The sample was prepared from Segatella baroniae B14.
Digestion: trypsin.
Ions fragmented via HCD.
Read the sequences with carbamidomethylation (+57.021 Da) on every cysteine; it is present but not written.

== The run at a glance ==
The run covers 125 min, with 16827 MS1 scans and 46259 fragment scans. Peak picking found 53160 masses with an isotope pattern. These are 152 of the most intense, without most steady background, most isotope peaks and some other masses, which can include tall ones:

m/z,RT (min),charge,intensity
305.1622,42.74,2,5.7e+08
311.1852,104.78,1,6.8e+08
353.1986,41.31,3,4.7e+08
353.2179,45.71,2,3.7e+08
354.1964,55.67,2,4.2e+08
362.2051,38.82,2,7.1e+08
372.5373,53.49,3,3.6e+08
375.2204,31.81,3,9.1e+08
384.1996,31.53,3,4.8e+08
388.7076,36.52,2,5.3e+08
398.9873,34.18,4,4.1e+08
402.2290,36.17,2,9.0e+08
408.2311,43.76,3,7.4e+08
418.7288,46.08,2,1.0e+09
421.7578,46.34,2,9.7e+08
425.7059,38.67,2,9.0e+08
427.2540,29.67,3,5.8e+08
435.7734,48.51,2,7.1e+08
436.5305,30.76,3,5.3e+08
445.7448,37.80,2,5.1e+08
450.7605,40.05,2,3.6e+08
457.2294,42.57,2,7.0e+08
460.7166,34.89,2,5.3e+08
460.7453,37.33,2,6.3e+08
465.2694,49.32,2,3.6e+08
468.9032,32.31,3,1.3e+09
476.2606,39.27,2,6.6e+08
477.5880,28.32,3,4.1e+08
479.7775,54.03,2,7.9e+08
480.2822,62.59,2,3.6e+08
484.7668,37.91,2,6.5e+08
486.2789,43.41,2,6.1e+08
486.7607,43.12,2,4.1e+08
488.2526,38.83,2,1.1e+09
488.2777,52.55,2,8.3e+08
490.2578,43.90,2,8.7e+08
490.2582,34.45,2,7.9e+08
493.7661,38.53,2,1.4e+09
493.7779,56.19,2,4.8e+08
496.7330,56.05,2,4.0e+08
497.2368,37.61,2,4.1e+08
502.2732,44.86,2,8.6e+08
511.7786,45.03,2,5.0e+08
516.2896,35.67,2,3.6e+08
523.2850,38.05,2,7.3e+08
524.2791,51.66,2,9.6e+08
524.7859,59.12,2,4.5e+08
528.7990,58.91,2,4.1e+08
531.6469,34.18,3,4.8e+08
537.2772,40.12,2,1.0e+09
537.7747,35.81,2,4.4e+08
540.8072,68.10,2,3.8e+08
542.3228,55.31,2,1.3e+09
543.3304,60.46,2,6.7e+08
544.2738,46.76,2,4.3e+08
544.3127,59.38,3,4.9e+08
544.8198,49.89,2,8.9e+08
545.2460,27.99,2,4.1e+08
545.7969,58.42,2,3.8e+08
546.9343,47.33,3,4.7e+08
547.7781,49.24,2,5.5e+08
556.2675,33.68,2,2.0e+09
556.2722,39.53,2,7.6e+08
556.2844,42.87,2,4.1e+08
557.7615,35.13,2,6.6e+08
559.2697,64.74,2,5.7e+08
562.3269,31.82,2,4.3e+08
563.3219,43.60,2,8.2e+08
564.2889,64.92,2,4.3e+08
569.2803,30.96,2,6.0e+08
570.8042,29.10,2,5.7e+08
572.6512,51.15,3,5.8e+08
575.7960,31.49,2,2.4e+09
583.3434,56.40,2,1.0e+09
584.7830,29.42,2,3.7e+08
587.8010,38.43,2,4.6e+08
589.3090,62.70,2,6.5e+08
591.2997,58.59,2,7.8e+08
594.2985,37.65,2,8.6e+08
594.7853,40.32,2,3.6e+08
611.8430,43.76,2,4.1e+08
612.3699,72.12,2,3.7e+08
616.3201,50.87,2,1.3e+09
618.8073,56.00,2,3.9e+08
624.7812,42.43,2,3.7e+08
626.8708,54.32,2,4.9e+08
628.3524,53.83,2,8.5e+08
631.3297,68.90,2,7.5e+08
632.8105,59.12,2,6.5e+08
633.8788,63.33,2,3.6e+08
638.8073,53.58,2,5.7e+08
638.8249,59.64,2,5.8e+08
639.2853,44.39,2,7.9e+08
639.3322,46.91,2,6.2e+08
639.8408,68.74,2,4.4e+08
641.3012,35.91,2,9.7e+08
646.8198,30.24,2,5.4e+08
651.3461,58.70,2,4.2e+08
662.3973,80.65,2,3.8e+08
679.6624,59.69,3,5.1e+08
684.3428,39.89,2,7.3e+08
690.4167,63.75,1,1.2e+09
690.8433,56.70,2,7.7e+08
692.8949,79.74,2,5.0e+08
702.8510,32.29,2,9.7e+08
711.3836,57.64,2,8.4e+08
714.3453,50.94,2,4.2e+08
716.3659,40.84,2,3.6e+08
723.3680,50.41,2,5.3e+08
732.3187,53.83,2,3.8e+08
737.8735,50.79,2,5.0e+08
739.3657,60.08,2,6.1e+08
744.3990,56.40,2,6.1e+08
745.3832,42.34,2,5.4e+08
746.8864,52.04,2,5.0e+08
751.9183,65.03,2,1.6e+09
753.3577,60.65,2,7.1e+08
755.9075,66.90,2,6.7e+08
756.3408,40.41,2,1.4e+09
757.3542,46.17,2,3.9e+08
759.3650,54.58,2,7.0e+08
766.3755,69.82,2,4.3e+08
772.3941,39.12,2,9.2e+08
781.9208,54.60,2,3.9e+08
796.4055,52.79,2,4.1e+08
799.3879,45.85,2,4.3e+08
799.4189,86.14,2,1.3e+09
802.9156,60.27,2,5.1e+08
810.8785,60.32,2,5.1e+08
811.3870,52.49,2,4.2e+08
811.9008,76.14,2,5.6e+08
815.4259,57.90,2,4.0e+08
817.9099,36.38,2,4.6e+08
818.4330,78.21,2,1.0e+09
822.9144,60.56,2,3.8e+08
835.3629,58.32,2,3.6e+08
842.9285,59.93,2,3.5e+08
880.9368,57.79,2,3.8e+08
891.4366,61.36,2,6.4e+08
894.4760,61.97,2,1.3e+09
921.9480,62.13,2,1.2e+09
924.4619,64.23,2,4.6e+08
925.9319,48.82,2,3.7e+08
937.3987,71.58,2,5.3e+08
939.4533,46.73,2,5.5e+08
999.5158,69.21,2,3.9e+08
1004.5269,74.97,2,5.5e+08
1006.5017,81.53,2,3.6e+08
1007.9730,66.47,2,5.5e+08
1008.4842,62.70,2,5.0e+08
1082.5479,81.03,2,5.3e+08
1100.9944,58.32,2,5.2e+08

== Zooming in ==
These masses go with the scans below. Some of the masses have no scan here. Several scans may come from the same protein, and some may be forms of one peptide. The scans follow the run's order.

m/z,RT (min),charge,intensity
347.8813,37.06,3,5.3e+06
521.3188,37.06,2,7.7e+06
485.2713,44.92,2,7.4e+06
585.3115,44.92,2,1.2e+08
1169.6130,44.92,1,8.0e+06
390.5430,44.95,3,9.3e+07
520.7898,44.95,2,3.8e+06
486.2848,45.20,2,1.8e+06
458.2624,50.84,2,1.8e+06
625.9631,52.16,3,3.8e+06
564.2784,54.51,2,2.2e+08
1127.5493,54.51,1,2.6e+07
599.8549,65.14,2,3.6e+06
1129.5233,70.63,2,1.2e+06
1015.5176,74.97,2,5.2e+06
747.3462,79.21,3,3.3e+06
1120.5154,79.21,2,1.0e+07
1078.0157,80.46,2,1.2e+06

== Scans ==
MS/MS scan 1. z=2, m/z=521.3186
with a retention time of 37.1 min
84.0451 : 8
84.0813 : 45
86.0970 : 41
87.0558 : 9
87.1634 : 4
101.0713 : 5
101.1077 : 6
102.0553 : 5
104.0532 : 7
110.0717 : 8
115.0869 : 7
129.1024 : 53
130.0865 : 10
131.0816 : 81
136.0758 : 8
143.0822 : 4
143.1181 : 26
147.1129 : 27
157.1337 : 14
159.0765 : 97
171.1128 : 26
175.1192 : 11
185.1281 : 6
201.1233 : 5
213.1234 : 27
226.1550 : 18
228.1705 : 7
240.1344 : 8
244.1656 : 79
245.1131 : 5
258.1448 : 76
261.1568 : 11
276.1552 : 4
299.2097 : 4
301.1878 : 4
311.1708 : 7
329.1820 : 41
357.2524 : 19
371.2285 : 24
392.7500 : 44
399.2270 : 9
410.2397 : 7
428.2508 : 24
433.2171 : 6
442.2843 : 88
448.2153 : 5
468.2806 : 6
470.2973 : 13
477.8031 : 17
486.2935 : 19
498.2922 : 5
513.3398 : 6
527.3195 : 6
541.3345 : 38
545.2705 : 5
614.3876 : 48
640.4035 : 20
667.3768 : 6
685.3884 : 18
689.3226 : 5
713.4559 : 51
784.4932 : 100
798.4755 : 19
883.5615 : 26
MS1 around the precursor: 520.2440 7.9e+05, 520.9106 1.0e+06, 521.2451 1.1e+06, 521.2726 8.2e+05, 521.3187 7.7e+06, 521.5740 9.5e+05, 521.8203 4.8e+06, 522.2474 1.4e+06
Peak annotations: 147.1129 -> y1, 244.1656 -> y2, 357.2524 -> y3, 486.2935 -> y4, 614.3876 -> y5, 713.4559 -> y6, 784.4932 -> y7, 392.7500 -> y7++, 883.5615 -> y8, 442.2843 -> y8++, 477.8031 -> y9++, 159.0765 -> b2, 258.1448 -> b3, 329.1820 -> b4, 428.2508 -> b5, 685.3884 -> b7, 798.4755 -> b8, 129.1024 -> y1-H2O, 130.0865 -> y1-NH3, 226.1550 -> y2-H2O, 468.2806 -> y4-H2O, 240.1344 -> b3-H2O, 311.1708 -> b4-H2O, 410.2397 -> b5-H2O, 667.3768 -> b7-H2O, 131.0816 -> a2, 301.1878 -> a4, 143.1181 -> AV-CO internal, 171.1128 -> AV internal, 228.1705 -> VK internal, 299.2097 -> AVK internal, 371.2285 -> KEL internal, 470.2973 -> VKEL internal, 84.0451 -> imm(E-H2O), 84.0813 -> imm(K-NH3), 86.0970 -> imm(L/I), 101.1077 -> imm(K), 102.0553 -> imm(E)
Best match: SAVAVKELPK
Estimated probability: 99%
Protein: Putative endoribonuclease L-PSP (PBR_2796, D8DZH2, Segatella baroniae)

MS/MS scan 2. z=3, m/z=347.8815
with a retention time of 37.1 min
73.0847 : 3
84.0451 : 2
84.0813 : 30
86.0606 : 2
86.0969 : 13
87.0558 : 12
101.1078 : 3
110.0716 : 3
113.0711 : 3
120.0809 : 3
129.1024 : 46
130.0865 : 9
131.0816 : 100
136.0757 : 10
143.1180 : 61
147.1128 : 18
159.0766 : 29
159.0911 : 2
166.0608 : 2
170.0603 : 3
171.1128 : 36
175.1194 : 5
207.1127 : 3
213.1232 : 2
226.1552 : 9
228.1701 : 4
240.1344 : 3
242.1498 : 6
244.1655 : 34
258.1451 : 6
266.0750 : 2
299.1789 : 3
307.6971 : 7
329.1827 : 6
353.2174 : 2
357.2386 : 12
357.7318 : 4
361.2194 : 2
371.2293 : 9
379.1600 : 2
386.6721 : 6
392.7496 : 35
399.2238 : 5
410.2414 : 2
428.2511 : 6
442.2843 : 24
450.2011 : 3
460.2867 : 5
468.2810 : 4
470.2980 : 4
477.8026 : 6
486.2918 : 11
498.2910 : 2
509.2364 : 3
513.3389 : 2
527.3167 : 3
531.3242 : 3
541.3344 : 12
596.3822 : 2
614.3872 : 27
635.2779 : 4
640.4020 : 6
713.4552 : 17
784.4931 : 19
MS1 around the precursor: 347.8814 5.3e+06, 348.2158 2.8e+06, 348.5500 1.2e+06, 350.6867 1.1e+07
The same neutral mass as scan 1, at another charge and at about the same time. Recurring here: that scan's y2, y4, y5, y6, y7, y7++, y8++ and y9++.
Peak annotations: 147.1128 -> y1, 244.1655 -> y2, 486.2918 -> y4, 614.3872 -> y5, 307.6971 -> y5++, 713.4552 -> y6, 784.4931 -> y7, 392.7496 -> y7++, 442.2843 -> y8++, 477.8026 -> y9++, 159.0766 -> b2, 258.1451 -> b3, 329.1827 -> b4, 428.2511 -> b5, 129.1024 -> y1-H2O, 130.0865 -> y1-NH3, 226.1552 -> y2-H2O, 468.2810 -> y4-H2O, 596.3822 -> y5-H2O, 240.1344 -> b3-H2O, 410.2414 -> b5-H2O, 131.0816 -> a2, 143.1180 -> AV-CO internal, 171.1128 -> AV internal, 228.1701 -> VK internal, 242.1498 -> AVA internal, 353.2174 -> KEL-H2O internal, 371.2293 -> KEL internal, 470.2980 -> VKEL internal, 84.0451 -> imm(E-H2O), 84.0813 -> imm(K-NH3), 86.0969 -> imm(L/I), 101.1078 -> imm(K)
Best match: SAVAVKELPK
Estimated probability: 99%
Protein: Putative endoribonuclease L-PSP (PBR_2796, D8DZH2, Segatella baroniae)

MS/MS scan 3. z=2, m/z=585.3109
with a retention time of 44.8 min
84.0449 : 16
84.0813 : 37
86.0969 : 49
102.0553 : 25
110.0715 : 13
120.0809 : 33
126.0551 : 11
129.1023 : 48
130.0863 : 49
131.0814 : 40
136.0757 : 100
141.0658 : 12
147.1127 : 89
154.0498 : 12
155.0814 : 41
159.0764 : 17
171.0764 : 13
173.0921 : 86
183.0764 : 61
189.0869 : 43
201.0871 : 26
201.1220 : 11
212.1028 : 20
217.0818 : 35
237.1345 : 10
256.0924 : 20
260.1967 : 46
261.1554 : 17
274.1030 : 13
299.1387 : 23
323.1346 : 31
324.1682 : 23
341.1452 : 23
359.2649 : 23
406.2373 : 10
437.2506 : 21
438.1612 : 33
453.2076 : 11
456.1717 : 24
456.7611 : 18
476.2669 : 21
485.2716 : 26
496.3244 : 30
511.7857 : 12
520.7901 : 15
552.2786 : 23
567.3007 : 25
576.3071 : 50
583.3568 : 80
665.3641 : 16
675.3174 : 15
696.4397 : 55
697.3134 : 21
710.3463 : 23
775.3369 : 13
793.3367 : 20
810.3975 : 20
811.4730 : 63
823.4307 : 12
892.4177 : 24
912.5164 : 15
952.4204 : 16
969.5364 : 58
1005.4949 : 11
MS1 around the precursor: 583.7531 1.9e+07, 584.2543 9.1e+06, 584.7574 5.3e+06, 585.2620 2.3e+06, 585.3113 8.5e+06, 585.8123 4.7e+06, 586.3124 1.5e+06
Peak annotations: 147.1127 -> y1, 260.1967 -> y2, 359.2649 -> y3, 496.3244 -> y4, 583.3568 -> y5, 696.4397 -> y6, 811.4730 -> y7, 406.2373 -> y7++, 912.5164 -> y8, 456.7611 -> y8++, 969.5364 -> y9, 485.2716 -> y9++, 520.7901 -> y10++, 201.0871 -> b2, 129.1023 -> y1-H2O, 130.0863 -> y1-NH3, 476.2669 -> y9-H2O++, 511.7857 -> y10-H2O++, 183.0764 -> b2-H2O, 341.1452 -> b4-H2O, 456.1717 -> b5-H2O, 892.4177 -> b9-H2O, 1005.4949 -> b10-H2O, 102.0553 -> a1, 173.0921 -> a2, 576.3071 -> precursor-H2O++, 131.0814 -> GT-CO internal, 141.0658 -> GT-H2O internal, 159.0764 -> GT internal, 189.0869 -> TD-CO internal, 201.1220 -> LS internal, 217.0818 -> TD internal, 237.1345 -> HV internal, 256.0924 -> GTD-H2O internal, 274.1030 -> GTD internal, 324.1682 -> SHV internal, 437.2506 -> LSHV internal, 453.2076 -> DLSH internal, 84.0449 -> imm(E-H2O), 84.0813 -> imm(K-NH3), 86.0969 -> imm(L/I), 110.0715 -> imm(H)
Best match: EAGTDLSHVIK
Estimated probability: 99%
Protein: Putative endoribonuclease L-PSP (PBR_2796, D8DZH2, Segatella baroniae)

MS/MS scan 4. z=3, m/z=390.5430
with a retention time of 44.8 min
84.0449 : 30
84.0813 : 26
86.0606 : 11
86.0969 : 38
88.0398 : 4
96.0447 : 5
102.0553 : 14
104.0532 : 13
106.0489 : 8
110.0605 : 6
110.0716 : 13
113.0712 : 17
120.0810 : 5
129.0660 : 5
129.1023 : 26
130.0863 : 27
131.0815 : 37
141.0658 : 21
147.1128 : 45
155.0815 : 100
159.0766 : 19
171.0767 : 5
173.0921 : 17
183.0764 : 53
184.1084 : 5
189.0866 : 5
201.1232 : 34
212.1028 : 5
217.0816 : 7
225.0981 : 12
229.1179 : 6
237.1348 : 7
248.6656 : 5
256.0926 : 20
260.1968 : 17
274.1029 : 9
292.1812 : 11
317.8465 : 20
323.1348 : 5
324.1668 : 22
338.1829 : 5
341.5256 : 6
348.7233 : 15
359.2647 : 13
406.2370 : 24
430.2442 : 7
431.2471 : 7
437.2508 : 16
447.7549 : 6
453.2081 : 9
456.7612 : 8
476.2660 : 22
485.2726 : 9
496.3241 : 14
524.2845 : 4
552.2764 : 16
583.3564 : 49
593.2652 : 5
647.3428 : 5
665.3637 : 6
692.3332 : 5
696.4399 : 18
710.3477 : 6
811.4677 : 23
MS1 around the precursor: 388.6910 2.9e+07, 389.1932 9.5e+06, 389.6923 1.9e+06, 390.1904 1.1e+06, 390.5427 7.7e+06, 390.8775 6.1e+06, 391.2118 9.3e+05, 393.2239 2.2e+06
The same neutral mass as scan 3, in a different charge state and at about the same time. Shared peaks include scan 3's y3, y4, y5, y6, y7, y7++, y8++ and y9++.
Peak annotations: 147.1128 -> y1, 260.1968 -> y2, 359.2647 -> y3, 496.3241 -> y4, 248.6656 -> y4++, 583.3564 -> y5, 292.1812 -> y5++, 696.4399 -> y6, 348.7233 -> y6++, 811.4677 -> y7, 406.2370 -> y7++, 456.7612 -> y8++, 485.2726 -> y9++, 129.1023 -> y1-H2O, 130.0863 -> y1-NH3, 447.7549 -> y8-H2O++, 476.2660 -> y9-H2O++, 183.0764 -> b2-H2O, 102.0553 -> a1, 173.0921 -> a2, 129.0660 -> AG internal, 131.0815 -> GT-CO internal, 141.0658 -> GT-H2O internal, 159.0766 -> GT internal, 189.0866 -> TD-CO internal, 201.1232 -> LS internal, 217.0816 -> TD internal, 225.0981 -> SH internal, 229.1179 -> DL internal, 237.1348 -> HV internal, 256.0926 -> GTD-H2O internal, 274.1029 -> GTD internal, 324.1668 -> SHV internal, 338.1829 -> LSH internal, 437.2508 -> LSHV internal, 453.2081 -> DLSH internal, 84.0449 -> imm(E-H2O), 84.0813 -> imm(K-NH3), 86.0969 -> imm(L/I), 88.0398 -> imm(D), 110.0716 -> imm(H)
Best match: EAGTDLSHVIK
Estimated probability: 99%
Protein: Putative endoribonuclease L-PSP (PBR_2796, D8DZH2, Segatella baroniae)

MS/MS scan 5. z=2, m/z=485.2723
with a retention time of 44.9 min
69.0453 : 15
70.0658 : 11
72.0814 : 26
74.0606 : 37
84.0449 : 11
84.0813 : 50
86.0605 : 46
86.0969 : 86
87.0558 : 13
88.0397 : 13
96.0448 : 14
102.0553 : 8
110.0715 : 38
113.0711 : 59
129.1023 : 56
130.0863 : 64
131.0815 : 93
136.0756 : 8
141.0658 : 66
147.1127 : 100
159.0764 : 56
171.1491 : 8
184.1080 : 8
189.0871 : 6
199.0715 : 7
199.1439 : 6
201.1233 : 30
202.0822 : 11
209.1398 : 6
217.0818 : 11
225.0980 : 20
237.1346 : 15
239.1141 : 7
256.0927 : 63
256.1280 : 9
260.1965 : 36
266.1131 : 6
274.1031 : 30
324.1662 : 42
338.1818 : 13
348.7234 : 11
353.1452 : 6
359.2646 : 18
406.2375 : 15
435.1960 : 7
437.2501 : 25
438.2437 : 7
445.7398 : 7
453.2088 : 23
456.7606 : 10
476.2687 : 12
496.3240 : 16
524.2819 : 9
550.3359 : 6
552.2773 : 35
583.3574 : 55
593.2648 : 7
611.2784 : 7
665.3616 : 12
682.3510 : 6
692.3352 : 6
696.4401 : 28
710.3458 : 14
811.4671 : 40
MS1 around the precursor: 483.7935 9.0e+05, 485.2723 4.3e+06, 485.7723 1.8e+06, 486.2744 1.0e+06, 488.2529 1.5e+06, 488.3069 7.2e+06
Relative to scan 4, this peptide measures about 200.08 Da lighter. The two peak together, so the shorter may have broken off the longer in the ion source. The peaks in common include scan 4's y3, y4, y5, y6, y6++, y7, y7++ and y8++.
Peak annotations: 147.1127 -> y1, 260.1965 -> y2, 359.2646 -> y3, 496.3240 -> y4, 583.3574 -> y5, 696.4401 -> y6, 348.7234 -> y6++, 811.4671 -> y7, 406.2375 -> y7++, 456.7606 -> y8++, 159.0764 -> b2, 274.1031 -> b3, 611.2784 -> b6, 710.3458 -> b7, 129.1023 -> y1-H2O, 130.0863 -> y1-NH3, 141.0658 -> b2-H2O, 256.0927 -> b3-H2O, 593.2648 -> b6-H2O, 692.3352 -> b7-H2O, 131.0815 -> a2, 682.3510 -> a7, 476.2687 -> precursor-H2O++, 189.0871 -> TD-CO internal, 199.0715 -> TD-H2O internal, 201.1233 -> LS internal, 209.1398 -> HV-CO internal, 217.0818 -> TD internal, 225.0980 -> SH internal, 237.1346 -> HV internal, 324.1662 -> SHV internal, 338.1818 -> LSH internal, 437.2501 -> LSHV internal, 453.2088 -> DLSH internal, 72.0814 -> imm(V), 74.0606 -> imm(T), 84.0813 -> imm(K-NH3), 86.0969 -> imm(L/I), 88.0397 -> imm(D), 110.0715 -> imm(H)
Best match: GTDLSHVIK
Estimated probability: 99%
Protein: Putative endoribonuclease L-PSP (PBR_2796, D8DZH2, Segatella baroniae)

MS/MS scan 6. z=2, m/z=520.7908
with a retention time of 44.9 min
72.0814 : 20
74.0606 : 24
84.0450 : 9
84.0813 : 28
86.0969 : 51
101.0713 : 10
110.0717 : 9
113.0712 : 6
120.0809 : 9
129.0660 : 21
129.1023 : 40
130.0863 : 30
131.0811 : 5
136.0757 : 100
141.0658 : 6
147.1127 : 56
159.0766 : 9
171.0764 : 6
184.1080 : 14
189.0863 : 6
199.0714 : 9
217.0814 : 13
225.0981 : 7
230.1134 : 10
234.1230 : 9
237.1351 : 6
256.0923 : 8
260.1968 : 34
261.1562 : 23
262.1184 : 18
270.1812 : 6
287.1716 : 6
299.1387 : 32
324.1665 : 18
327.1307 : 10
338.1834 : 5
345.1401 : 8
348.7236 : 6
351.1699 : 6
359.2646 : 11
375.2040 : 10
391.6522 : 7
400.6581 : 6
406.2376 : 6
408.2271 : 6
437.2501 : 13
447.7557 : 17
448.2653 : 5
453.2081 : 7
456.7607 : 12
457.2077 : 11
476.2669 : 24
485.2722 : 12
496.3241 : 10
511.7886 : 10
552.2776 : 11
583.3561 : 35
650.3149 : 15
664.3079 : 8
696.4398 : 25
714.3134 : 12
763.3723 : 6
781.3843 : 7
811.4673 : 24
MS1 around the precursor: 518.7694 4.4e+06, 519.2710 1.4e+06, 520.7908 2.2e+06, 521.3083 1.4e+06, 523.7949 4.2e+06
Relative to scan 5, the neutral mass is about 71.04 Da heavier. The two peak together, so the shorter may have broken off the longer in the ion source. The peaks in common include that scan's y3, y4, y5, y6, y6++, y7, y7++ and y8++. Moved by the same mass: scan 5's b2 to 230.1134 (b3 here), b3 to 345.1401 (b4 here), b7 to 781.3843 (b8 here).
Peak annotations: 147.1127 -> y1, 260.1968 -> y2, 359.2646 -> y3, 496.3241 -> y4, 583.3561 -> y5, 696.4398 -> y6, 348.7236 -> y6++, 811.4673 -> y7, 406.2376 -> y7++, 456.7607 -> y8++, 485.2722 -> y9++, 129.0660 -> b2, 230.1134 -> b3, 345.1401 -> b4, 781.3843 -> b8, 129.1023 -> y1-H2O, 130.0863 -> y1-NH3, 447.7557 -> y8-H2O++, 476.2669 -> y9-H2O++, 327.1307 -> b4-H2O, 664.3079 -> b7-H2O, 763.3723 -> b8-H2O, 101.0713 -> a2, 511.7886 -> precursor-H2O++, 131.0811 -> GT-CO internal, 141.0658 -> GT-H2O internal, 159.0766 -> GT internal, 189.0863 -> TD-CO internal, 199.0714 -> TD-H2O internal, 217.0814 -> TD internal, 225.0981 -> SH internal, 237.1351 -> HV internal, 324.1665 -> SHV internal, 338.1834 -> LSH internal, 437.2501 -> LSHV internal, 453.2081 -> DLSH internal, 72.0814 -> imm(V), 74.0606 -> imm(T), 84.0813 -> imm(K-NH3), 86.0969 -> imm(L/I), 110.0717 -> imm(H)
Best match: AGTDLSHVIK
Estimated probability: 99%
Protein: Putative endoribonuclease L-PSP (PBR_2796, D8DZH2, Segatella baroniae)

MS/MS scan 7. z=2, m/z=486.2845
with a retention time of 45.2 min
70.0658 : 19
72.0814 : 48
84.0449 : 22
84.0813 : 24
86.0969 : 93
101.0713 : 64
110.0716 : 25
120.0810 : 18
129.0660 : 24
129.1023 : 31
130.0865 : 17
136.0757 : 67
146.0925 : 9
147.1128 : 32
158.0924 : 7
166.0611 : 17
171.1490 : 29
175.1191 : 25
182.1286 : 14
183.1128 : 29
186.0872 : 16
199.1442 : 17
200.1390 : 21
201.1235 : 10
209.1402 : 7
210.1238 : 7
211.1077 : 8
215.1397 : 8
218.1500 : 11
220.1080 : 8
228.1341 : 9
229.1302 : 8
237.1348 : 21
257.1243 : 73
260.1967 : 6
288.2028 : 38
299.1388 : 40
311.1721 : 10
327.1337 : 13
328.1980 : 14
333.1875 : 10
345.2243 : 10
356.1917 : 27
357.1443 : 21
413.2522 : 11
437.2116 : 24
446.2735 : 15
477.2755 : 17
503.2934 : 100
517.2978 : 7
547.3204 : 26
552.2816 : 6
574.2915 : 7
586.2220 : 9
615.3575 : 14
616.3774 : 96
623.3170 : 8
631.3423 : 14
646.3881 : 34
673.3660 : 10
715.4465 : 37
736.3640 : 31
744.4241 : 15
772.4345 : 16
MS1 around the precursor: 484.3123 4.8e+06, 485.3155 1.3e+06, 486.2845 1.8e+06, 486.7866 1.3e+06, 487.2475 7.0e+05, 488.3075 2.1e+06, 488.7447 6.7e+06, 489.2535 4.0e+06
Peak annotations: 175.1191 -> y1, 333.1875 -> y3, 446.2735 -> y4, 503.2934 -> y5, 616.3774 -> y6, 715.4465 -> y7, 129.0660 -> b2, 257.1243 -> b3, 356.1917 -> b4, 158.0924 -> y1-NH3, 413.2522 -> y8-H2O++, 101.0713 -> a2, 229.1302 -> a3, 328.1980 -> a4, 477.2755 -> precursor-H2O++, 186.0872 -> GQ internal, 200.1390 -> QV-CO internal, 215.1397 -> LT internal, 228.1341 -> QV internal, 72.0814 -> imm(V), 84.0449 -> imm(Q-NH3), 86.0969 -> imm(L/I)
Best match: AGQVIGLTGR
Estimated probability: 99%
Protein: Putative metalloendopeptidase (PBR_1116, D8E026, Segatella baroniae)

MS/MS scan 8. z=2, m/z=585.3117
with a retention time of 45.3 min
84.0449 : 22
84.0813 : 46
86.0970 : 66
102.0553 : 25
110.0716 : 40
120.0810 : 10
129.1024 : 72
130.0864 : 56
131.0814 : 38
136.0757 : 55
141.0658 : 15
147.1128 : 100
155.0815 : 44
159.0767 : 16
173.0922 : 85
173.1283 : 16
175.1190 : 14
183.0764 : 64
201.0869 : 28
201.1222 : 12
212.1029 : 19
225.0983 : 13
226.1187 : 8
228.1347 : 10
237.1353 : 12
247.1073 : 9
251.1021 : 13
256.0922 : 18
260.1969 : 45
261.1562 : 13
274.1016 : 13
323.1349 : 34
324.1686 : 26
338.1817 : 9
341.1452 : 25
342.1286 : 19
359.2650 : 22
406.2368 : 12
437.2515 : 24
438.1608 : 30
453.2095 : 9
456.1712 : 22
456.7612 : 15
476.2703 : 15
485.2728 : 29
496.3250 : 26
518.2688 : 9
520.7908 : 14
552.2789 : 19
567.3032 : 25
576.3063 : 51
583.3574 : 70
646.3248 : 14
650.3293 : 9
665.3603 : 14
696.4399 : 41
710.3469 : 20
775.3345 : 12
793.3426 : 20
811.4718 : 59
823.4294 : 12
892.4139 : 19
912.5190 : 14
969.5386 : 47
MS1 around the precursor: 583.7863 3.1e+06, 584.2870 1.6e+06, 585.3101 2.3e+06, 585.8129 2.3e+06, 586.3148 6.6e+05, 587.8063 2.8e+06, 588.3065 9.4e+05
Same precursor as scan 3 and at about the same time. Shared peaks include scan 3's y6, y7, y7++, y8, y8++, y9, y9++ and y10++.
Peak annotations: 147.1128 -> y1, 260.1969 -> y2, 359.2650 -> y3, 496.3250 -> y4, 583.3574 -> y5, 696.4399 -> y6, 811.4718 -> y7, 406.2368 -> y7++, 912.5190 -> y8, 456.7612 -> y8++, 969.5386 -> y9, 485.2728 -> y9++, 520.7908 -> y10++, 201.0869 -> b2, 129.1024 -> y1-H2O, 130.0864 -> y1-NH3, 476.2703 -> y9-H2O++, 183.0764 -> b2-H2O, 341.1452 -> b4-H2O, 456.1712 -> b5-H2O, 793.3426 -> b8-H2O, 892.4139 -> b9-H2O, 102.0553 -> a1, 173.0922 -> a2, 576.3063 -> precursor-H2O++, 131.0814 -> GT-CO internal, 141.0658 -> GT-H2O internal, 159.0767 -> GT internal, 173.1283 -> LS-CO internal, 201.1222 -> LS internal, 225.0983 -> SH internal, 237.1353 -> HV internal, 256.0922 -> GTD-H2O internal, 274.1016 -> GTD internal, 324.1686 -> SHV internal, 338.1817 -> LSH internal, 437.2515 -> LSHV internal, 453.2095 -> DLSH internal, 84.0449 -> imm(E-H2O), 84.0813 -> imm(K-NH3), 86.0970 -> imm(L/I), 110.0716 -> imm(H)
Best match: EAGTDLSHVIK
Estimated probability: 99%
Protein: Putative endoribonuclease L-PSP (PBR_2796, D8DZH2, Segatella baroniae)

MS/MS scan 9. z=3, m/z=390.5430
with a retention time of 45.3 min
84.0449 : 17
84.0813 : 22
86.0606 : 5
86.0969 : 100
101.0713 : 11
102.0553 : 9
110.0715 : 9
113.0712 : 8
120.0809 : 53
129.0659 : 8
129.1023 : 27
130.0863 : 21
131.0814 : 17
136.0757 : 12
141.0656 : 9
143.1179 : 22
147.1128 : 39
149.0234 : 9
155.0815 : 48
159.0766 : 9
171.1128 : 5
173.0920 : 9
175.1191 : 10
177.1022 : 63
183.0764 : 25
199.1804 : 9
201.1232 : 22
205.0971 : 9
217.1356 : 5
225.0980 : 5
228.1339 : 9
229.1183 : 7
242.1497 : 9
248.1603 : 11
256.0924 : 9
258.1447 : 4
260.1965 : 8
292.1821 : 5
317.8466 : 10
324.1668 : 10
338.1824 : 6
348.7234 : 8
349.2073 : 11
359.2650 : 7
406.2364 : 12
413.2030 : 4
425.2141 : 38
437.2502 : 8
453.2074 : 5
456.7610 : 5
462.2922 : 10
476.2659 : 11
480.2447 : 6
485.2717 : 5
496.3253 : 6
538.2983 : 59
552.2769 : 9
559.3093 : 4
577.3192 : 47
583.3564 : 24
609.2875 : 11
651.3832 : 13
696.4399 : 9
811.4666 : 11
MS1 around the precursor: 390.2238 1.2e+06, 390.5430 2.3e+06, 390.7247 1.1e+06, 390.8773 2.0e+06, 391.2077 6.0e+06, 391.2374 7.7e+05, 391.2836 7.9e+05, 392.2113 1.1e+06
Same precursor as scan 4 and at about the same time. Recurring here: scan 4's y5, y5++, y6, y6++, y7, y7++, y8++ and y9++.
Peak annotations: 147.1128 -> y1, 260.1965 -> y2, 359.2650 -> y3, 496.3253 -> y4, 583.3564 -> y5, 292.1821 -> y5++, 696.4399 -> y6, 348.7234 -> y6++, 811.4666 -> y7, 406.2364 -> y7++, 456.7610 -> y8++, 485.2717 -> y9++, 129.1023 -> y1-H2O, 130.0863 -> y1-NH3, 476.2659 -> y9-H2O++, 183.0764 -> b2-H2O, 102.0553 -> a1, 173.0920 -> a2, 324.1668 -> SHV internal, 437.2502 -> LSHV internal, 453.2074 -> DLSH internal, 84.0449 -> imm(E-H2O), 84.0813 -> imm(K-NH3), 86.0969 -> imm(L/I), 110.0715 -> imm(H)
Best match: EAGTDLSHVIK
Estimated probability: 99%
Protein: Putative endoribonuclease L-PSP (PBR_2796, D8DZH2, Segatella baroniae)
Looks chimeric with: GAILSYR, 2+, precursor 390.22. Ions: 129.0659 -> b2, 175.1191 -> y1, 242.1497 -> b3, 338.1824 -> y2, 425.2141 -> y3, 538.2983 -> y4, 651.3832 -> y5

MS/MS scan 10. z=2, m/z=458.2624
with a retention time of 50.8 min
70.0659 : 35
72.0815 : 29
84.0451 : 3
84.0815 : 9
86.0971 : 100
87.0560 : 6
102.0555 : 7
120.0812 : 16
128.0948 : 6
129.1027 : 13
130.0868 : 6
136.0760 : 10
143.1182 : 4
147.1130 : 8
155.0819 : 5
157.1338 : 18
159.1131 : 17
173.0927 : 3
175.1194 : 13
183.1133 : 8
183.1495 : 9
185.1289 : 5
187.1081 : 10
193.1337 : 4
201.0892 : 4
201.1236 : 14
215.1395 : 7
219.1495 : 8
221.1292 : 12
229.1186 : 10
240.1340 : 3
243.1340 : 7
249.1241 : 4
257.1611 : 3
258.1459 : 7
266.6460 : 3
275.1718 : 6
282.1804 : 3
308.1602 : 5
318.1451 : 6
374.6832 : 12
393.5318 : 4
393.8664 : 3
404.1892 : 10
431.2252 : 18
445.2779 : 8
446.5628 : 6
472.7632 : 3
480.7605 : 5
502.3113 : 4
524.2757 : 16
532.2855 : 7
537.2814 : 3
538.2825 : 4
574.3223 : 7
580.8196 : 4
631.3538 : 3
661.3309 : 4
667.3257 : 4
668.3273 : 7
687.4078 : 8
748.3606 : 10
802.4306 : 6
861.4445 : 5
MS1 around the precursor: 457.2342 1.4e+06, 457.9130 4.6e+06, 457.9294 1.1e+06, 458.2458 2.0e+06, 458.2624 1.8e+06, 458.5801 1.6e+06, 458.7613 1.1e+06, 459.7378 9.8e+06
Peak annotations: 147.1130 -> y1, 275.1718 -> y2, 445.2779 -> y4, 574.3223 -> y5, 687.4078 -> y6, 802.4306 -> y7, 229.1186 -> b2, 129.1027 -> y1-H2O, 130.0868 -> y1-NH3, 257.1611 -> y2-H2O, 258.1459 -> y2-NH3, 201.1236 -> a2, 84.0451 -> imm(E-H2O), 84.0815 -> imm(K-NH3), 86.0971 -> imm(L/I), 102.0555 -> imm(E)
Best match: LDLEGIQK
Estimated probability: 99%
Protein: Putative metalloendopeptidase (PBR_1116, D8E026, Segatella baroniae)
Looks chimeric with: NPLSVLSEKNDR, 3+, precursor 457.91. Ions: 175.1194 -> y1, 404.1892 -> y3, 532.2855 -> y4, 661.3309 -> y5, 748.3606 -> y6, 861.4445 -> y7

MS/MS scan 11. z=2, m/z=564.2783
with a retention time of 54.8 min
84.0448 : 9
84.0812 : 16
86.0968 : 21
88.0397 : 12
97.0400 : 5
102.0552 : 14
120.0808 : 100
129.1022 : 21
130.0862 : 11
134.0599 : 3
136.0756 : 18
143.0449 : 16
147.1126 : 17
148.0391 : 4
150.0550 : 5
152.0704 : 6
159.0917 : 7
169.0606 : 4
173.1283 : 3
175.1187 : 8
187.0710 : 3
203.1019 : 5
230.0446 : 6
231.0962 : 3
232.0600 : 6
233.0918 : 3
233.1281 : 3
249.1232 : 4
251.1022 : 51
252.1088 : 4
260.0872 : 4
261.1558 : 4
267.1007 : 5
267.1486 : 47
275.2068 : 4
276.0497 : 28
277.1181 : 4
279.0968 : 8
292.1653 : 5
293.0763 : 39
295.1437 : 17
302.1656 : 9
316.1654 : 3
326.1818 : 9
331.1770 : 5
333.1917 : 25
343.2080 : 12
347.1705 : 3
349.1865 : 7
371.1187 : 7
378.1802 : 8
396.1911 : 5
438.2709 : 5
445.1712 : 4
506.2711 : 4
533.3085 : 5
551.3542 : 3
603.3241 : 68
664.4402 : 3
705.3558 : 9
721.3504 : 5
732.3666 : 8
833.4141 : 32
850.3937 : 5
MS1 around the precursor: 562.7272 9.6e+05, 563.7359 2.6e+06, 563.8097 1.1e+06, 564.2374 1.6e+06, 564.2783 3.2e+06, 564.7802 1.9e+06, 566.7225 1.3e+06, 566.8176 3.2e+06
Peak annotations: 175.1187 -> y1, 343.2080 -> y3, 506.2711 -> y4, 603.3241 -> y5, 302.1656 -> y5++, 732.3666 -> y6, 833.4141 -> y7, 295.1437 -> b2, 396.1911 -> b3, 326.1818 -> y3-NH3, 378.1802 -> b3-H2O, 267.1486 -> a2, 203.1019 -> TE-CO internal, 231.0962 -> TE internal, 249.1232 -> FT internal, 84.0448 -> imm(E-H2O), 102.0552 -> imm(E), 120.0808 -> imm(F), 136.0756 -> imm(Y)
Best match: FFTEPYPAR
Estimated probability: 99%
Protein: Putative endoribonuclease L-PSP (PBR_2796, D8DZH2, Segatella baroniae)

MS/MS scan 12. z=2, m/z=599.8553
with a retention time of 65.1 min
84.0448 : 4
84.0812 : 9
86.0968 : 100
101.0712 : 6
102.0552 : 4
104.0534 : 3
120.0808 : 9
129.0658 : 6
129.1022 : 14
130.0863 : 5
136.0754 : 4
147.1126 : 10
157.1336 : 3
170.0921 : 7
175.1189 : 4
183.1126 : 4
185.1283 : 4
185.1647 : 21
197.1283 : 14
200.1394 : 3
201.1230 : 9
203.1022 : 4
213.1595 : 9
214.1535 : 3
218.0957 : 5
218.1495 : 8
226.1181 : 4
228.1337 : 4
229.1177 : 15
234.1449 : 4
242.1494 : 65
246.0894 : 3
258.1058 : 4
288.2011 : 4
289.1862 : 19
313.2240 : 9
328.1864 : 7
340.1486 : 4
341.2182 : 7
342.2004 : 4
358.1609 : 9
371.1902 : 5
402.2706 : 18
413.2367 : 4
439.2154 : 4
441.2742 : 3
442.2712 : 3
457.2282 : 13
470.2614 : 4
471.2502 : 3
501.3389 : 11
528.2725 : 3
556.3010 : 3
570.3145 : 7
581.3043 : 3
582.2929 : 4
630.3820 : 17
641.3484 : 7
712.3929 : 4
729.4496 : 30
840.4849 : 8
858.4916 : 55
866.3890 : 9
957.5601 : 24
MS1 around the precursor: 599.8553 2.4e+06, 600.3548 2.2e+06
Peak annotations: 147.1126 -> y1, 218.1495 -> y2, 289.1862 -> y3, 402.2706 -> y4, 501.3389 -> y5, 630.3820 -> y6, 729.4496 -> y7, 858.4916 -> y8, 957.5601 -> y9, 129.0658 -> b2, 242.1494 -> b3, 341.2182 -> b4, 470.2614 -> b5, 129.1022 -> y1-H2O, 130.0863 -> y1-NH3, 200.1394 -> y2-H2O, 201.1230 -> y2-NH3, 840.4849 -> y8-H2O, 101.0712 -> a2, 214.1535 -> a3, 313.2240 -> a4, 157.1336 -> AL-CO internal, 185.1283 -> AL internal, 185.1647 -> LV-CO internal, 213.1595 -> LV internal, 229.1177 -> VE internal, 328.1864 -> VEV internal, 340.1486 -> EVE-H2O internal, 342.2004 -> LVE internal, 358.1609 -> EVE internal, 413.2367 -> ALVE internal, 457.2282 -> VEVE internal, 84.0448 -> imm(E-H2O), 84.0812 -> imm(K-NH3), 86.0968 -> imm(L/I), 102.0552 -> imm(E)
Best match: GALVEVEVLAAK
Estimated probability: 99%
Protein: Putative endoribonuclease L-PSP (PBR_2796, D8DZH2, Segatella baroniae)

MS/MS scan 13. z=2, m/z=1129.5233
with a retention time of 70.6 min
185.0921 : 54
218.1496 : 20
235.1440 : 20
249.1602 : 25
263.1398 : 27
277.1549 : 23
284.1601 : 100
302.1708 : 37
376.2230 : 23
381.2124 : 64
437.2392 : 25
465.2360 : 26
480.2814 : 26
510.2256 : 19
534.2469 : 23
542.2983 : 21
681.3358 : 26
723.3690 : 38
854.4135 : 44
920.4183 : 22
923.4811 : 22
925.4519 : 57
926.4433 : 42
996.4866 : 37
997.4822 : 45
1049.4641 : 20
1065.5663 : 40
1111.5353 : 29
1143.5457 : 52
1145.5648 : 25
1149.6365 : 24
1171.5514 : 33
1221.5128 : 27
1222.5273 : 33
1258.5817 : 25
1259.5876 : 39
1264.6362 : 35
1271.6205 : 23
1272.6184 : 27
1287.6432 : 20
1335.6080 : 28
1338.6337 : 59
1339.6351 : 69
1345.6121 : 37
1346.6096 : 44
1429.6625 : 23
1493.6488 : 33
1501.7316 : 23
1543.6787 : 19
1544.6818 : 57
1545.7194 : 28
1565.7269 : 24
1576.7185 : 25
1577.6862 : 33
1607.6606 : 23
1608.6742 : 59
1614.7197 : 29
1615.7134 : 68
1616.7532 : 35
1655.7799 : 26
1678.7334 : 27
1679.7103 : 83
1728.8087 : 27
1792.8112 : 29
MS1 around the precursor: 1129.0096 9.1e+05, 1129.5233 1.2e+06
Peak annotations: 218.1496 -> y2, 381.2124 -> y3, 480.2814 -> y4, 723.3690 -> y6, 854.4135 -> y7, 925.4519 -> y8, 996.4866 -> y9, 1143.5457 -> y10, 1258.5817 -> y11, 1345.6121 -> y12, 1607.6606 -> y14, 1678.7334 -> y15, 302.1708 -> b3, 465.2360 -> b4, 1543.6787 -> y14-CH4SO, 1614.7197 -> y15-CH4SO, 185.0921 -> b2-H2O, 284.1601 -> b3-H2O, 437.2392 -> a4, 376.2230 -> VYL internal, 997.4822 -> y9 isotope, 1259.5876 -> y11 isotope, 1346.6096 -> y12 isotope, 1544.6818 -> y14-CH4SO isotope, 1608.6742 -> y14 isotope, 1615.7134 -> y15-CH4SO isotope
Best match: TTVYLADM[Oxidation]SDFAAMNEVYAK selected as M+2
Estimated probability: 99%
Protein: Putative endoribonuclease L-PSP (PBR_2796, D8DZH2, Segatella baroniae)

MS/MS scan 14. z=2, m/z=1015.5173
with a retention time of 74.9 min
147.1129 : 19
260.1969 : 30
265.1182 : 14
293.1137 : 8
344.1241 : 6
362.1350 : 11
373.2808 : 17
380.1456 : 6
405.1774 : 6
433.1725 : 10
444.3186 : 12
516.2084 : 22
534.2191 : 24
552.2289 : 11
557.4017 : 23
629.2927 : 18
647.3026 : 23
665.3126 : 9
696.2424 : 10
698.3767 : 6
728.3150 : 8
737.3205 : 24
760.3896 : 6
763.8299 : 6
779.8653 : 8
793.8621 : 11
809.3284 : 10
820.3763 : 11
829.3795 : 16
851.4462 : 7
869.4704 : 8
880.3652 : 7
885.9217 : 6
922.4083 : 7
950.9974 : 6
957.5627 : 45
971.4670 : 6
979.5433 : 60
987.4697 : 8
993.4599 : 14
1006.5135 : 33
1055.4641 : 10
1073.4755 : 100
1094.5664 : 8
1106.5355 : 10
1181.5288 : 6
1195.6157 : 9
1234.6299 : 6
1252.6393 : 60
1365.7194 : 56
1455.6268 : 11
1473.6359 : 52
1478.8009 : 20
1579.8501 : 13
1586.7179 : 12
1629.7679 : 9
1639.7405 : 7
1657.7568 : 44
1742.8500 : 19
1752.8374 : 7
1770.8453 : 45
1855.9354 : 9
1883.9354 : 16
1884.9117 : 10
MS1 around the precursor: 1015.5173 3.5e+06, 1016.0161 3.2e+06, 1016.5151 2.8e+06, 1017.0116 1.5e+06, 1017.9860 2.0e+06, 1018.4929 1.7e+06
Peak annotations: none
Best match: unidentified

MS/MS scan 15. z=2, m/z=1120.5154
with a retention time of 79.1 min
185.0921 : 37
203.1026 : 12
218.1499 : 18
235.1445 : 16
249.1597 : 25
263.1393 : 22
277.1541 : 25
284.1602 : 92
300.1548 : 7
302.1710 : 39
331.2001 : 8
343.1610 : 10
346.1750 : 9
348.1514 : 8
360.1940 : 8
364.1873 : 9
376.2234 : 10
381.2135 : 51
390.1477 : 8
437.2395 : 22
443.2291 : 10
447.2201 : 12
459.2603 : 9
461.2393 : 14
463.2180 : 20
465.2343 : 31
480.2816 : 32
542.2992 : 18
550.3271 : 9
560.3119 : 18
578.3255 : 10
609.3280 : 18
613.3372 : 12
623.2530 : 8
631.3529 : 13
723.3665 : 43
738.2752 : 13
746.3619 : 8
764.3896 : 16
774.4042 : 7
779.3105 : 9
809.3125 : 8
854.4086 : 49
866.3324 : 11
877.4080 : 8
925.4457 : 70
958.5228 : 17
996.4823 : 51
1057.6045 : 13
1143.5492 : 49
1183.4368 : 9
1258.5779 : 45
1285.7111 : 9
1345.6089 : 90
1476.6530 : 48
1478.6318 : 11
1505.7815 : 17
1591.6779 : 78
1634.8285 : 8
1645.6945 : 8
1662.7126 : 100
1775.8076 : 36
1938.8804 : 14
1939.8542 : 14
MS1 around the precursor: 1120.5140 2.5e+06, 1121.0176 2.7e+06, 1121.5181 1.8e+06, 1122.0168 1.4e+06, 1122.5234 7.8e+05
Peak annotations: 218.1499 -> y2, 381.2135 -> y3, 480.2816 -> y4, 609.3280 -> y5, 723.3665 -> y6, 854.4086 -> y7, 925.4457 -> y8, 996.4823 -> y9, 1143.5492 -> y10, 1258.5779 -> y11, 1345.6089 -> y12, 1476.6530 -> y13, 1591.6779 -> y14, 1662.7126 -> y15, 1775.8076 -> y16, 203.1026 -> b2, 302.1710 -> b3, 465.2343 -> b4, 764.3896 -> b7, 364.1873 -> y3-NH3, 1645.6945 -> y15-NH3, 185.0921 -> b2-H2O, 284.1602 -> b3-H2O, 447.2201 -> b4-H2O, 560.3119 -> b5-H2O, 877.4080 -> b8-H2O, 437.2395 -> a4, 235.1445 -> VY-CO internal, 249.1597 -> YL-CO internal, 263.1393 -> VY internal, 277.1541 -> YL internal, 300.1548 -> LAD internal, 343.1610 -> NEV internal, 376.2234 -> VYL internal, 463.2180 -> YLAD internal
Best match: TTVYLADMSDFAAMNEVYAK
Estimated probability: 99%
Protein: Putative endoribonuclease L-PSP (PBR_2796, D8DZH2, Segatella baroniae)
Looks chimeric with: QMFEAEGYEVVAINDLTSPK, 2+, precursor 1121.04. Ions: 331.2001 -> y3, 774.4042 -> y7, 958.5228 -> y9, 1505.7815 -> y14, 1634.8285 -> y15

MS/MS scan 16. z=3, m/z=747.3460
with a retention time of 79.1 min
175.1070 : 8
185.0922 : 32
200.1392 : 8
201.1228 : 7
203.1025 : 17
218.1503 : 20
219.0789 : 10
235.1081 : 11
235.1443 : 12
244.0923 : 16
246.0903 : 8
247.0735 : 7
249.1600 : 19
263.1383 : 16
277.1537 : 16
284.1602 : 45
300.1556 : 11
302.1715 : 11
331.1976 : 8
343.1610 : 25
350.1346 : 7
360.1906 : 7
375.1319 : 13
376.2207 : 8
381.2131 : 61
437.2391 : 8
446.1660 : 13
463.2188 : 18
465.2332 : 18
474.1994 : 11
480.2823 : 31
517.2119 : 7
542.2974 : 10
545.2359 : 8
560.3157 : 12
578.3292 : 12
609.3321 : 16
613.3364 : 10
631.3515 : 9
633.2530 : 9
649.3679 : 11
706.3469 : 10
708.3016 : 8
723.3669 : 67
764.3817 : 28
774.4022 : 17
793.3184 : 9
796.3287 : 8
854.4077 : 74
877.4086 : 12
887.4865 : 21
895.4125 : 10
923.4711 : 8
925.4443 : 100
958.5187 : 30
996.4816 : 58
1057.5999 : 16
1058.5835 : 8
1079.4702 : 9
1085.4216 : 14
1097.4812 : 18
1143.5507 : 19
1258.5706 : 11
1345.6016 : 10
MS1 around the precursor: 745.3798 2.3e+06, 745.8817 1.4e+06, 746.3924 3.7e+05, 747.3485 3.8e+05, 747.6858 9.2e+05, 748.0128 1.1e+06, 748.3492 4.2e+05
The same neutral mass as scan 15, in a different charge state and at about the same time. Recurring here: that scan's y5, y6, y7, y8, y9, y10, y11 and y12.
Peak annotations: 218.1503 -> y2, 381.2131 -> y3, 480.2823 -> y4, 609.3321 -> y5, 723.3669 -> y6, 854.4077 -> y7, 925.4443 -> y8, 996.4816 -> y9, 1143.5507 -> y10, 1258.5706 -> y11, 1345.6016 -> y12, 203.1025 -> b2, 302.1715 -> b3, 465.2332 -> b4, 764.3817 -> b7, 895.4125 -> b8, 1097.4812 -> b10, 200.1392 -> y2-H2O, 201.1228 -> y2-NH3, 706.3469 -> y6-NH3, 185.0922 -> b2-H2O, 284.1602 -> b3-H2O, 631.3515 -> b6-H2O, 877.4086 -> b8-H2O, 1079.4702 -> b10-H2O, 175.1070 -> a2, 437.2391 -> a4, 219.0789 -> MS internal, 235.1081 -> YA internal, 235.1443 -> VY-CO internal, 244.0923 -> NE internal, 246.0903 -> MN internal, 247.0735 -> DM internal, 249.1600 -> YL-CO internal, 263.1383 -> VY internal, 277.1537 -> YL internal, 300.1556 -> LAD internal, 343.1610 -> NEV internal, 350.1346 -> SDF internal, 375.1319 -> MNE internal, 376.2207 -> VYL internal, 463.2188 -> YLAD internal, 474.1994 -> MNEV internal
Best match: TTVYLADMSDFAAMNEVYAK
Estimated probability: 99%
Protein: Putative endoribonuclease L-PSP (PBR_2796, D8DZH2, Segatella baroniae)
Looks chimeric with: QMFEAEGYEVVAINDLTSPK, 3+, precursor 747.70. Ions: 331.1976 -> y3, 774.4022 -> y7, 793.3184 -> b7, 887.4865 -> y8, 958.5187 -> y9, 1085.4216 -> b9

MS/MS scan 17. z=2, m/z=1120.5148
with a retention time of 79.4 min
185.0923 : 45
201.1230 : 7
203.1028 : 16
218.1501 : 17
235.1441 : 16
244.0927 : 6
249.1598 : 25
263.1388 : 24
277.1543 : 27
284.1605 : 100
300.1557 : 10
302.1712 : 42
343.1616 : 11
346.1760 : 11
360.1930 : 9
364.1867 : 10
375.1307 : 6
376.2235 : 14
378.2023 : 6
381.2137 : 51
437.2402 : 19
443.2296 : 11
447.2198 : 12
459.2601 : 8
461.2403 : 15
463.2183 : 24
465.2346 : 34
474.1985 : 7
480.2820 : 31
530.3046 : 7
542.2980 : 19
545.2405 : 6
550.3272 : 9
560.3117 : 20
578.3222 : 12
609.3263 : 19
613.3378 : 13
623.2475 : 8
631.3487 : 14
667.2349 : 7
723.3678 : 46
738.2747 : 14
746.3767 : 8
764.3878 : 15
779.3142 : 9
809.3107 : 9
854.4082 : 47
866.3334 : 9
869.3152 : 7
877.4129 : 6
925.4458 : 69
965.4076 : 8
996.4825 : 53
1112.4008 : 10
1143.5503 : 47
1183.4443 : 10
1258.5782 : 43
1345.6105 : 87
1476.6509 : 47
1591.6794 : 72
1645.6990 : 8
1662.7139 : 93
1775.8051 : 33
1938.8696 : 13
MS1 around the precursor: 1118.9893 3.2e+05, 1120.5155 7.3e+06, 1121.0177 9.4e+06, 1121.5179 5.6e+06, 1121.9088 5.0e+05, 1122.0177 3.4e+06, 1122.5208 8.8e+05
Same neutral mass as scan 16, in a different charge state and at about the same time. Shared peaks include that scan's y5, y6, y7, y8, y9, y10, y11 and y12.
Peak annotations: 218.1501 -> y2, 381.2137 -> y3, 480.2820 -> y4, 609.3263 -> y5, 723.3678 -> y6, 854.4082 -> y7, 925.4458 -> y8, 996.4825 -> y9, 1143.5503 -> y10, 1258.5782 -> y11, 1345.6105 -> y12, 1476.6509 -> y13, 1591.6794 -> y14, 1662.7139 -> y15, 1775.8051 -> y16, 1938.8696 -> y17, 203.1028 -> b2, 302.1712 -> b3, 465.2346 -> b4, 578.3222 -> b5, 764.3878 -> b7, 201.1230 -> y2-NH3, 364.1867 -> y3-NH3, 1645.6990 -> y15-NH3, 185.0923 -> b2-H2O, 284.1605 -> b3-H2O, 447.2198 -> b4-H2O, 560.3117 -> b5-H2O, 631.3487 -> b6-H2O, 746.3767 -> b7-H2O, 877.4129 -> b8-H2O, 437.2402 -> a4, 550.3272 -> a5, 235.1441 -> VY-CO internal, 244.0927 -> NE internal, 249.1598 -> YL-CO internal, 263.1388 -> VY internal, 277.1543 -> YL internal, 300.1557 -> LAD internal, 343.1616 -> NEV internal, 375.1307 -> MNE internal, 376.2235 -> VYL internal, 463.2183 -> YLAD internal, 474.1985 -> MNEV internal
Best match: TTVYLADMSDFAAMNEVYAK
Estimated probability: 99%
Protein: Putative endoribonuclease L-PSP (PBR_2796, D8DZH2, Segatella baroniae)

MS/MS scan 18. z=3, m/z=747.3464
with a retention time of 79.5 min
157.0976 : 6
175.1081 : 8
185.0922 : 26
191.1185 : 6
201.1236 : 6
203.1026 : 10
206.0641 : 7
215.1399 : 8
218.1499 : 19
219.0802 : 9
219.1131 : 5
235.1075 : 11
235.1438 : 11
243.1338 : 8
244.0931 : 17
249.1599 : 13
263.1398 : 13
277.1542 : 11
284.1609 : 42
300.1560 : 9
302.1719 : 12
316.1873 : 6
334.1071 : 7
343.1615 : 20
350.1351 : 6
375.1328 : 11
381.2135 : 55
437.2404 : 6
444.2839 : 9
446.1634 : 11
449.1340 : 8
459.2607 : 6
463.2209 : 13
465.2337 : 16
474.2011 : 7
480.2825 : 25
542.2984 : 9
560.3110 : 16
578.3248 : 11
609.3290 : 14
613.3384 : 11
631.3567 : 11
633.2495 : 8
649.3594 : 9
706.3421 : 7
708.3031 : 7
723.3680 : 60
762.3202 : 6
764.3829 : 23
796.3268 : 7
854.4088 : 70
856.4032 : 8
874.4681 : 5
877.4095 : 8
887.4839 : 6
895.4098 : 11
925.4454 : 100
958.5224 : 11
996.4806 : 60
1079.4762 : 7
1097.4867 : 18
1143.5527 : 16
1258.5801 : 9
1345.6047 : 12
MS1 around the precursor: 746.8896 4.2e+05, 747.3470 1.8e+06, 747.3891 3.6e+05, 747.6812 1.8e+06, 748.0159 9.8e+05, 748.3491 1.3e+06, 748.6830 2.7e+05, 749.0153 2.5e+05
The same neutral mass as scan 15, in a different charge state and at about the same time. Shared peaks include scan 15's y5, y6, y7, y8, y9, y10, y11 and y12.
Peak annotations: 218.1499 -> y2, 381.2135 -> y3, 480.2825 -> y4, 609.3290 -> y5, 723.3680 -> y6, 854.4088 -> y7, 925.4454 -> y8, 463.2209 -> y8++, 996.4806 -> y9, 1143.5527 -> y10, 1258.5801 -> y11, 1345.6047 -> y12, 203.1026 -> b2, 302.1719 -> b3, 465.2337 -> b4, 578.3248 -> b5, 649.3594 -> b6, 764.3829 -> b7, 1097.4867 -> b10, 201.1236 -> y2-NH3, 706.3421 -> y6-NH3, 185.0922 -> b2-H2O, 284.1609 -> b3-H2O, 560.3110 -> b5-H2O, 877.4095 -> b8-H2O, 1079.4762 -> b10-H2O, 175.1081 -> a2, 437.2404 -> a4, 191.1185 -> FA-CO internal, 219.0802 -> MS internal, 219.1131 -> FA internal, 235.1075 -> YA internal, 235.1438 -> VY-CO internal, 244.0931 -> NE internal, 249.1599 -> YL-CO internal, 263.1398 -> VY internal, 277.1542 -> YL internal, 300.1560 -> LAD internal, 334.1071 -> DMS internal, 343.1615 -> NEV internal, 350.1351 -> SDF internal, 375.1328 -> MNE internal, 449.1340 -> DMSD internal, 474.2011 -> MNEV internal
Best match: TTVYLADMSDFAAMNEVYAK
Estimated probability: 99%
Protein: Putative endoribonuclease L-PSP (PBR_2796, D8DZH2, Segatella baroniae)

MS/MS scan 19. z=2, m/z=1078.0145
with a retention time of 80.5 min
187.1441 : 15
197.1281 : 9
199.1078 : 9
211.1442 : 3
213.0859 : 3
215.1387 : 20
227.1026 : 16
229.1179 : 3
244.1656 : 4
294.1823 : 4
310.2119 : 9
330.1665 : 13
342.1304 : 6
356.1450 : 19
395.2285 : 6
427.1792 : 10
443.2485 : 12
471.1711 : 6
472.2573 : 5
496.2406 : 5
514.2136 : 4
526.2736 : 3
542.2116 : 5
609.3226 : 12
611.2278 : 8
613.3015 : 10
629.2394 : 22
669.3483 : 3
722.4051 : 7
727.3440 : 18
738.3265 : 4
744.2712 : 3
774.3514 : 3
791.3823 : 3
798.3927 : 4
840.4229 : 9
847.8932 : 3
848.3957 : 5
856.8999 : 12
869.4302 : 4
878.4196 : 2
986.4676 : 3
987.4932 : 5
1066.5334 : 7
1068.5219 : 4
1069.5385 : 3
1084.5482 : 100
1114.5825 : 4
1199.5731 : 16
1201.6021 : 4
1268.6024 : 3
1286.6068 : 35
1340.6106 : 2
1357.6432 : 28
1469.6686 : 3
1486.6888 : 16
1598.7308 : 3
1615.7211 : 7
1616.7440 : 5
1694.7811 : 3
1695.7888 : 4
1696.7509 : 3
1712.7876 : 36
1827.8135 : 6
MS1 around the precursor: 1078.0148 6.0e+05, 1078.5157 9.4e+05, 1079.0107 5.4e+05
Peak annotations: 294.1823 -> y2, 395.2285 -> y3, 526.2736 -> y4, 613.3015 -> y5, 727.3440 -> y6, 840.4229 -> y7, 987.4932 -> y8, 1084.5482 -> y9, 1199.5731 -> y10, 1286.6068 -> y11, 1357.6432 -> y12, 1486.6888 -> y13, 1615.7211 -> y14, 1712.7876 -> y15, 856.8999 -> y15++, 1827.8135 -> y16, 215.1387 -> b2, 443.2485 -> b4, 669.3483 -> b6, 798.3927 -> b7, 869.4302 -> b8, 1066.5334 -> y9-H2O, 1268.6024 -> y11-H2O, 1340.6106 -> y12-NH3, 1469.6686 -> y13-NH3, 1598.7308 -> y14-NH3, 1694.7811 -> y15-H2O, 847.8932 -> y15-H2O++, 848.3957 -> y15-NH3++, 197.1281 -> b2-H2O, 310.2119 -> b3-H2O, 187.1441 -> a2, 199.1078 -> PE-CO internal, 213.0859 -> DP internal, 227.1026 -> PE internal, 229.1179 -> LD internal, 330.1665 -> TLD internal, 342.1304 -> DPE internal, 356.1450 -> PEE internal, 427.1792 -> PEEA internal, 471.1711 -> DPEE internal, 472.2573 -> PFLN internal, 514.2136 -> PEEAS internal, 629.2394 -> PEEASD internal, 1695.7888 -> y15-H2O isotope
Best match: LTLDPEEASDPFLNSMTFK
Estimated probability: 99%
Protein: Putative metalloendopeptidase (PBR_1116, D8E026, Segatella baroniae)

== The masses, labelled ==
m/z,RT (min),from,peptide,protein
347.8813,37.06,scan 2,SAVAVKELPK,Putative endoribonuclease L-PSP (D8DZH2)
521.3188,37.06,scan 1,SAVAVKELPK,Putative endoribonuclease L-PSP (D8DZH2)
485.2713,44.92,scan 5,GTDLSHVIK,Putative endoribonuclease L-PSP (D8DZH2)
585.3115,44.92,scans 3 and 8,EAGTDLSHVIK,Putative endoribonuclease L-PSP (D8DZH2)
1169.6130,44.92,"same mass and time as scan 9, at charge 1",EAGTDLSHVIK,Putative endoribonuclease L-PSP (D8DZH2)
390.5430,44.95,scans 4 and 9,EAGTDLSHVIK,Putative endoribonuclease L-PSP (D8DZH2)
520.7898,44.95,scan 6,AGTDLSHVIK,Putative endoribonuclease L-PSP (D8DZH2)
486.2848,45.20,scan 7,AGQVIGLTGR,Putative metalloendopeptidase (D8E026)
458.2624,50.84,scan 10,LDLEGIQK,Putative metalloendopeptidase (D8E026)
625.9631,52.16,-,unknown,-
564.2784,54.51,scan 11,FFTEPYPAR,Putative endoribonuclease L-PSP (D8DZH2)
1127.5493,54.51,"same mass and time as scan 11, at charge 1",FFTEPYPAR,Putative endoribonuclease L-PSP (D8DZH2)
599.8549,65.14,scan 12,GALVEVEVLAAK,Putative endoribonuclease L-PSP (D8DZH2)
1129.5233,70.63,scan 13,TTVYLADM[Oxidation]SDFAAMNEVYAK selected as M+2,Putative endoribonuclease L-PSP (D8DZH2)
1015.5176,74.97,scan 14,unknown,-
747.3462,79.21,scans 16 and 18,TTVYLADMSDFAAMNEVYAK,Putative endoribonuclease L-PSP (D8DZH2)
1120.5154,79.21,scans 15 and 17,TTVYLADMSDFAAMNEVYAK,Putative endoribonuclease L-PSP (D8DZH2)
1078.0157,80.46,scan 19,LTLDPEEASDPFLNSMTFK,Putative metalloendopeptidase (D8E026)

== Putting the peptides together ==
- Scans 1, 2, 3, 4, 5, 6, 8, 9, 11, 12, 13, 15, 16, 17 and 18: 7 peptides of Putative endoribonuclease L-PSP (PBR_2796, D8DZH2, Segatella baroniae). These scans cover residues 63-124 of its 124 residues.
- Scans 7, 10 and 19: 3 peptides of Putative metalloendopeptidase (PBR_1116, D8E026, Segatella baroniae). These scans cover residues 219-245 and 329-338 of its 389 residues.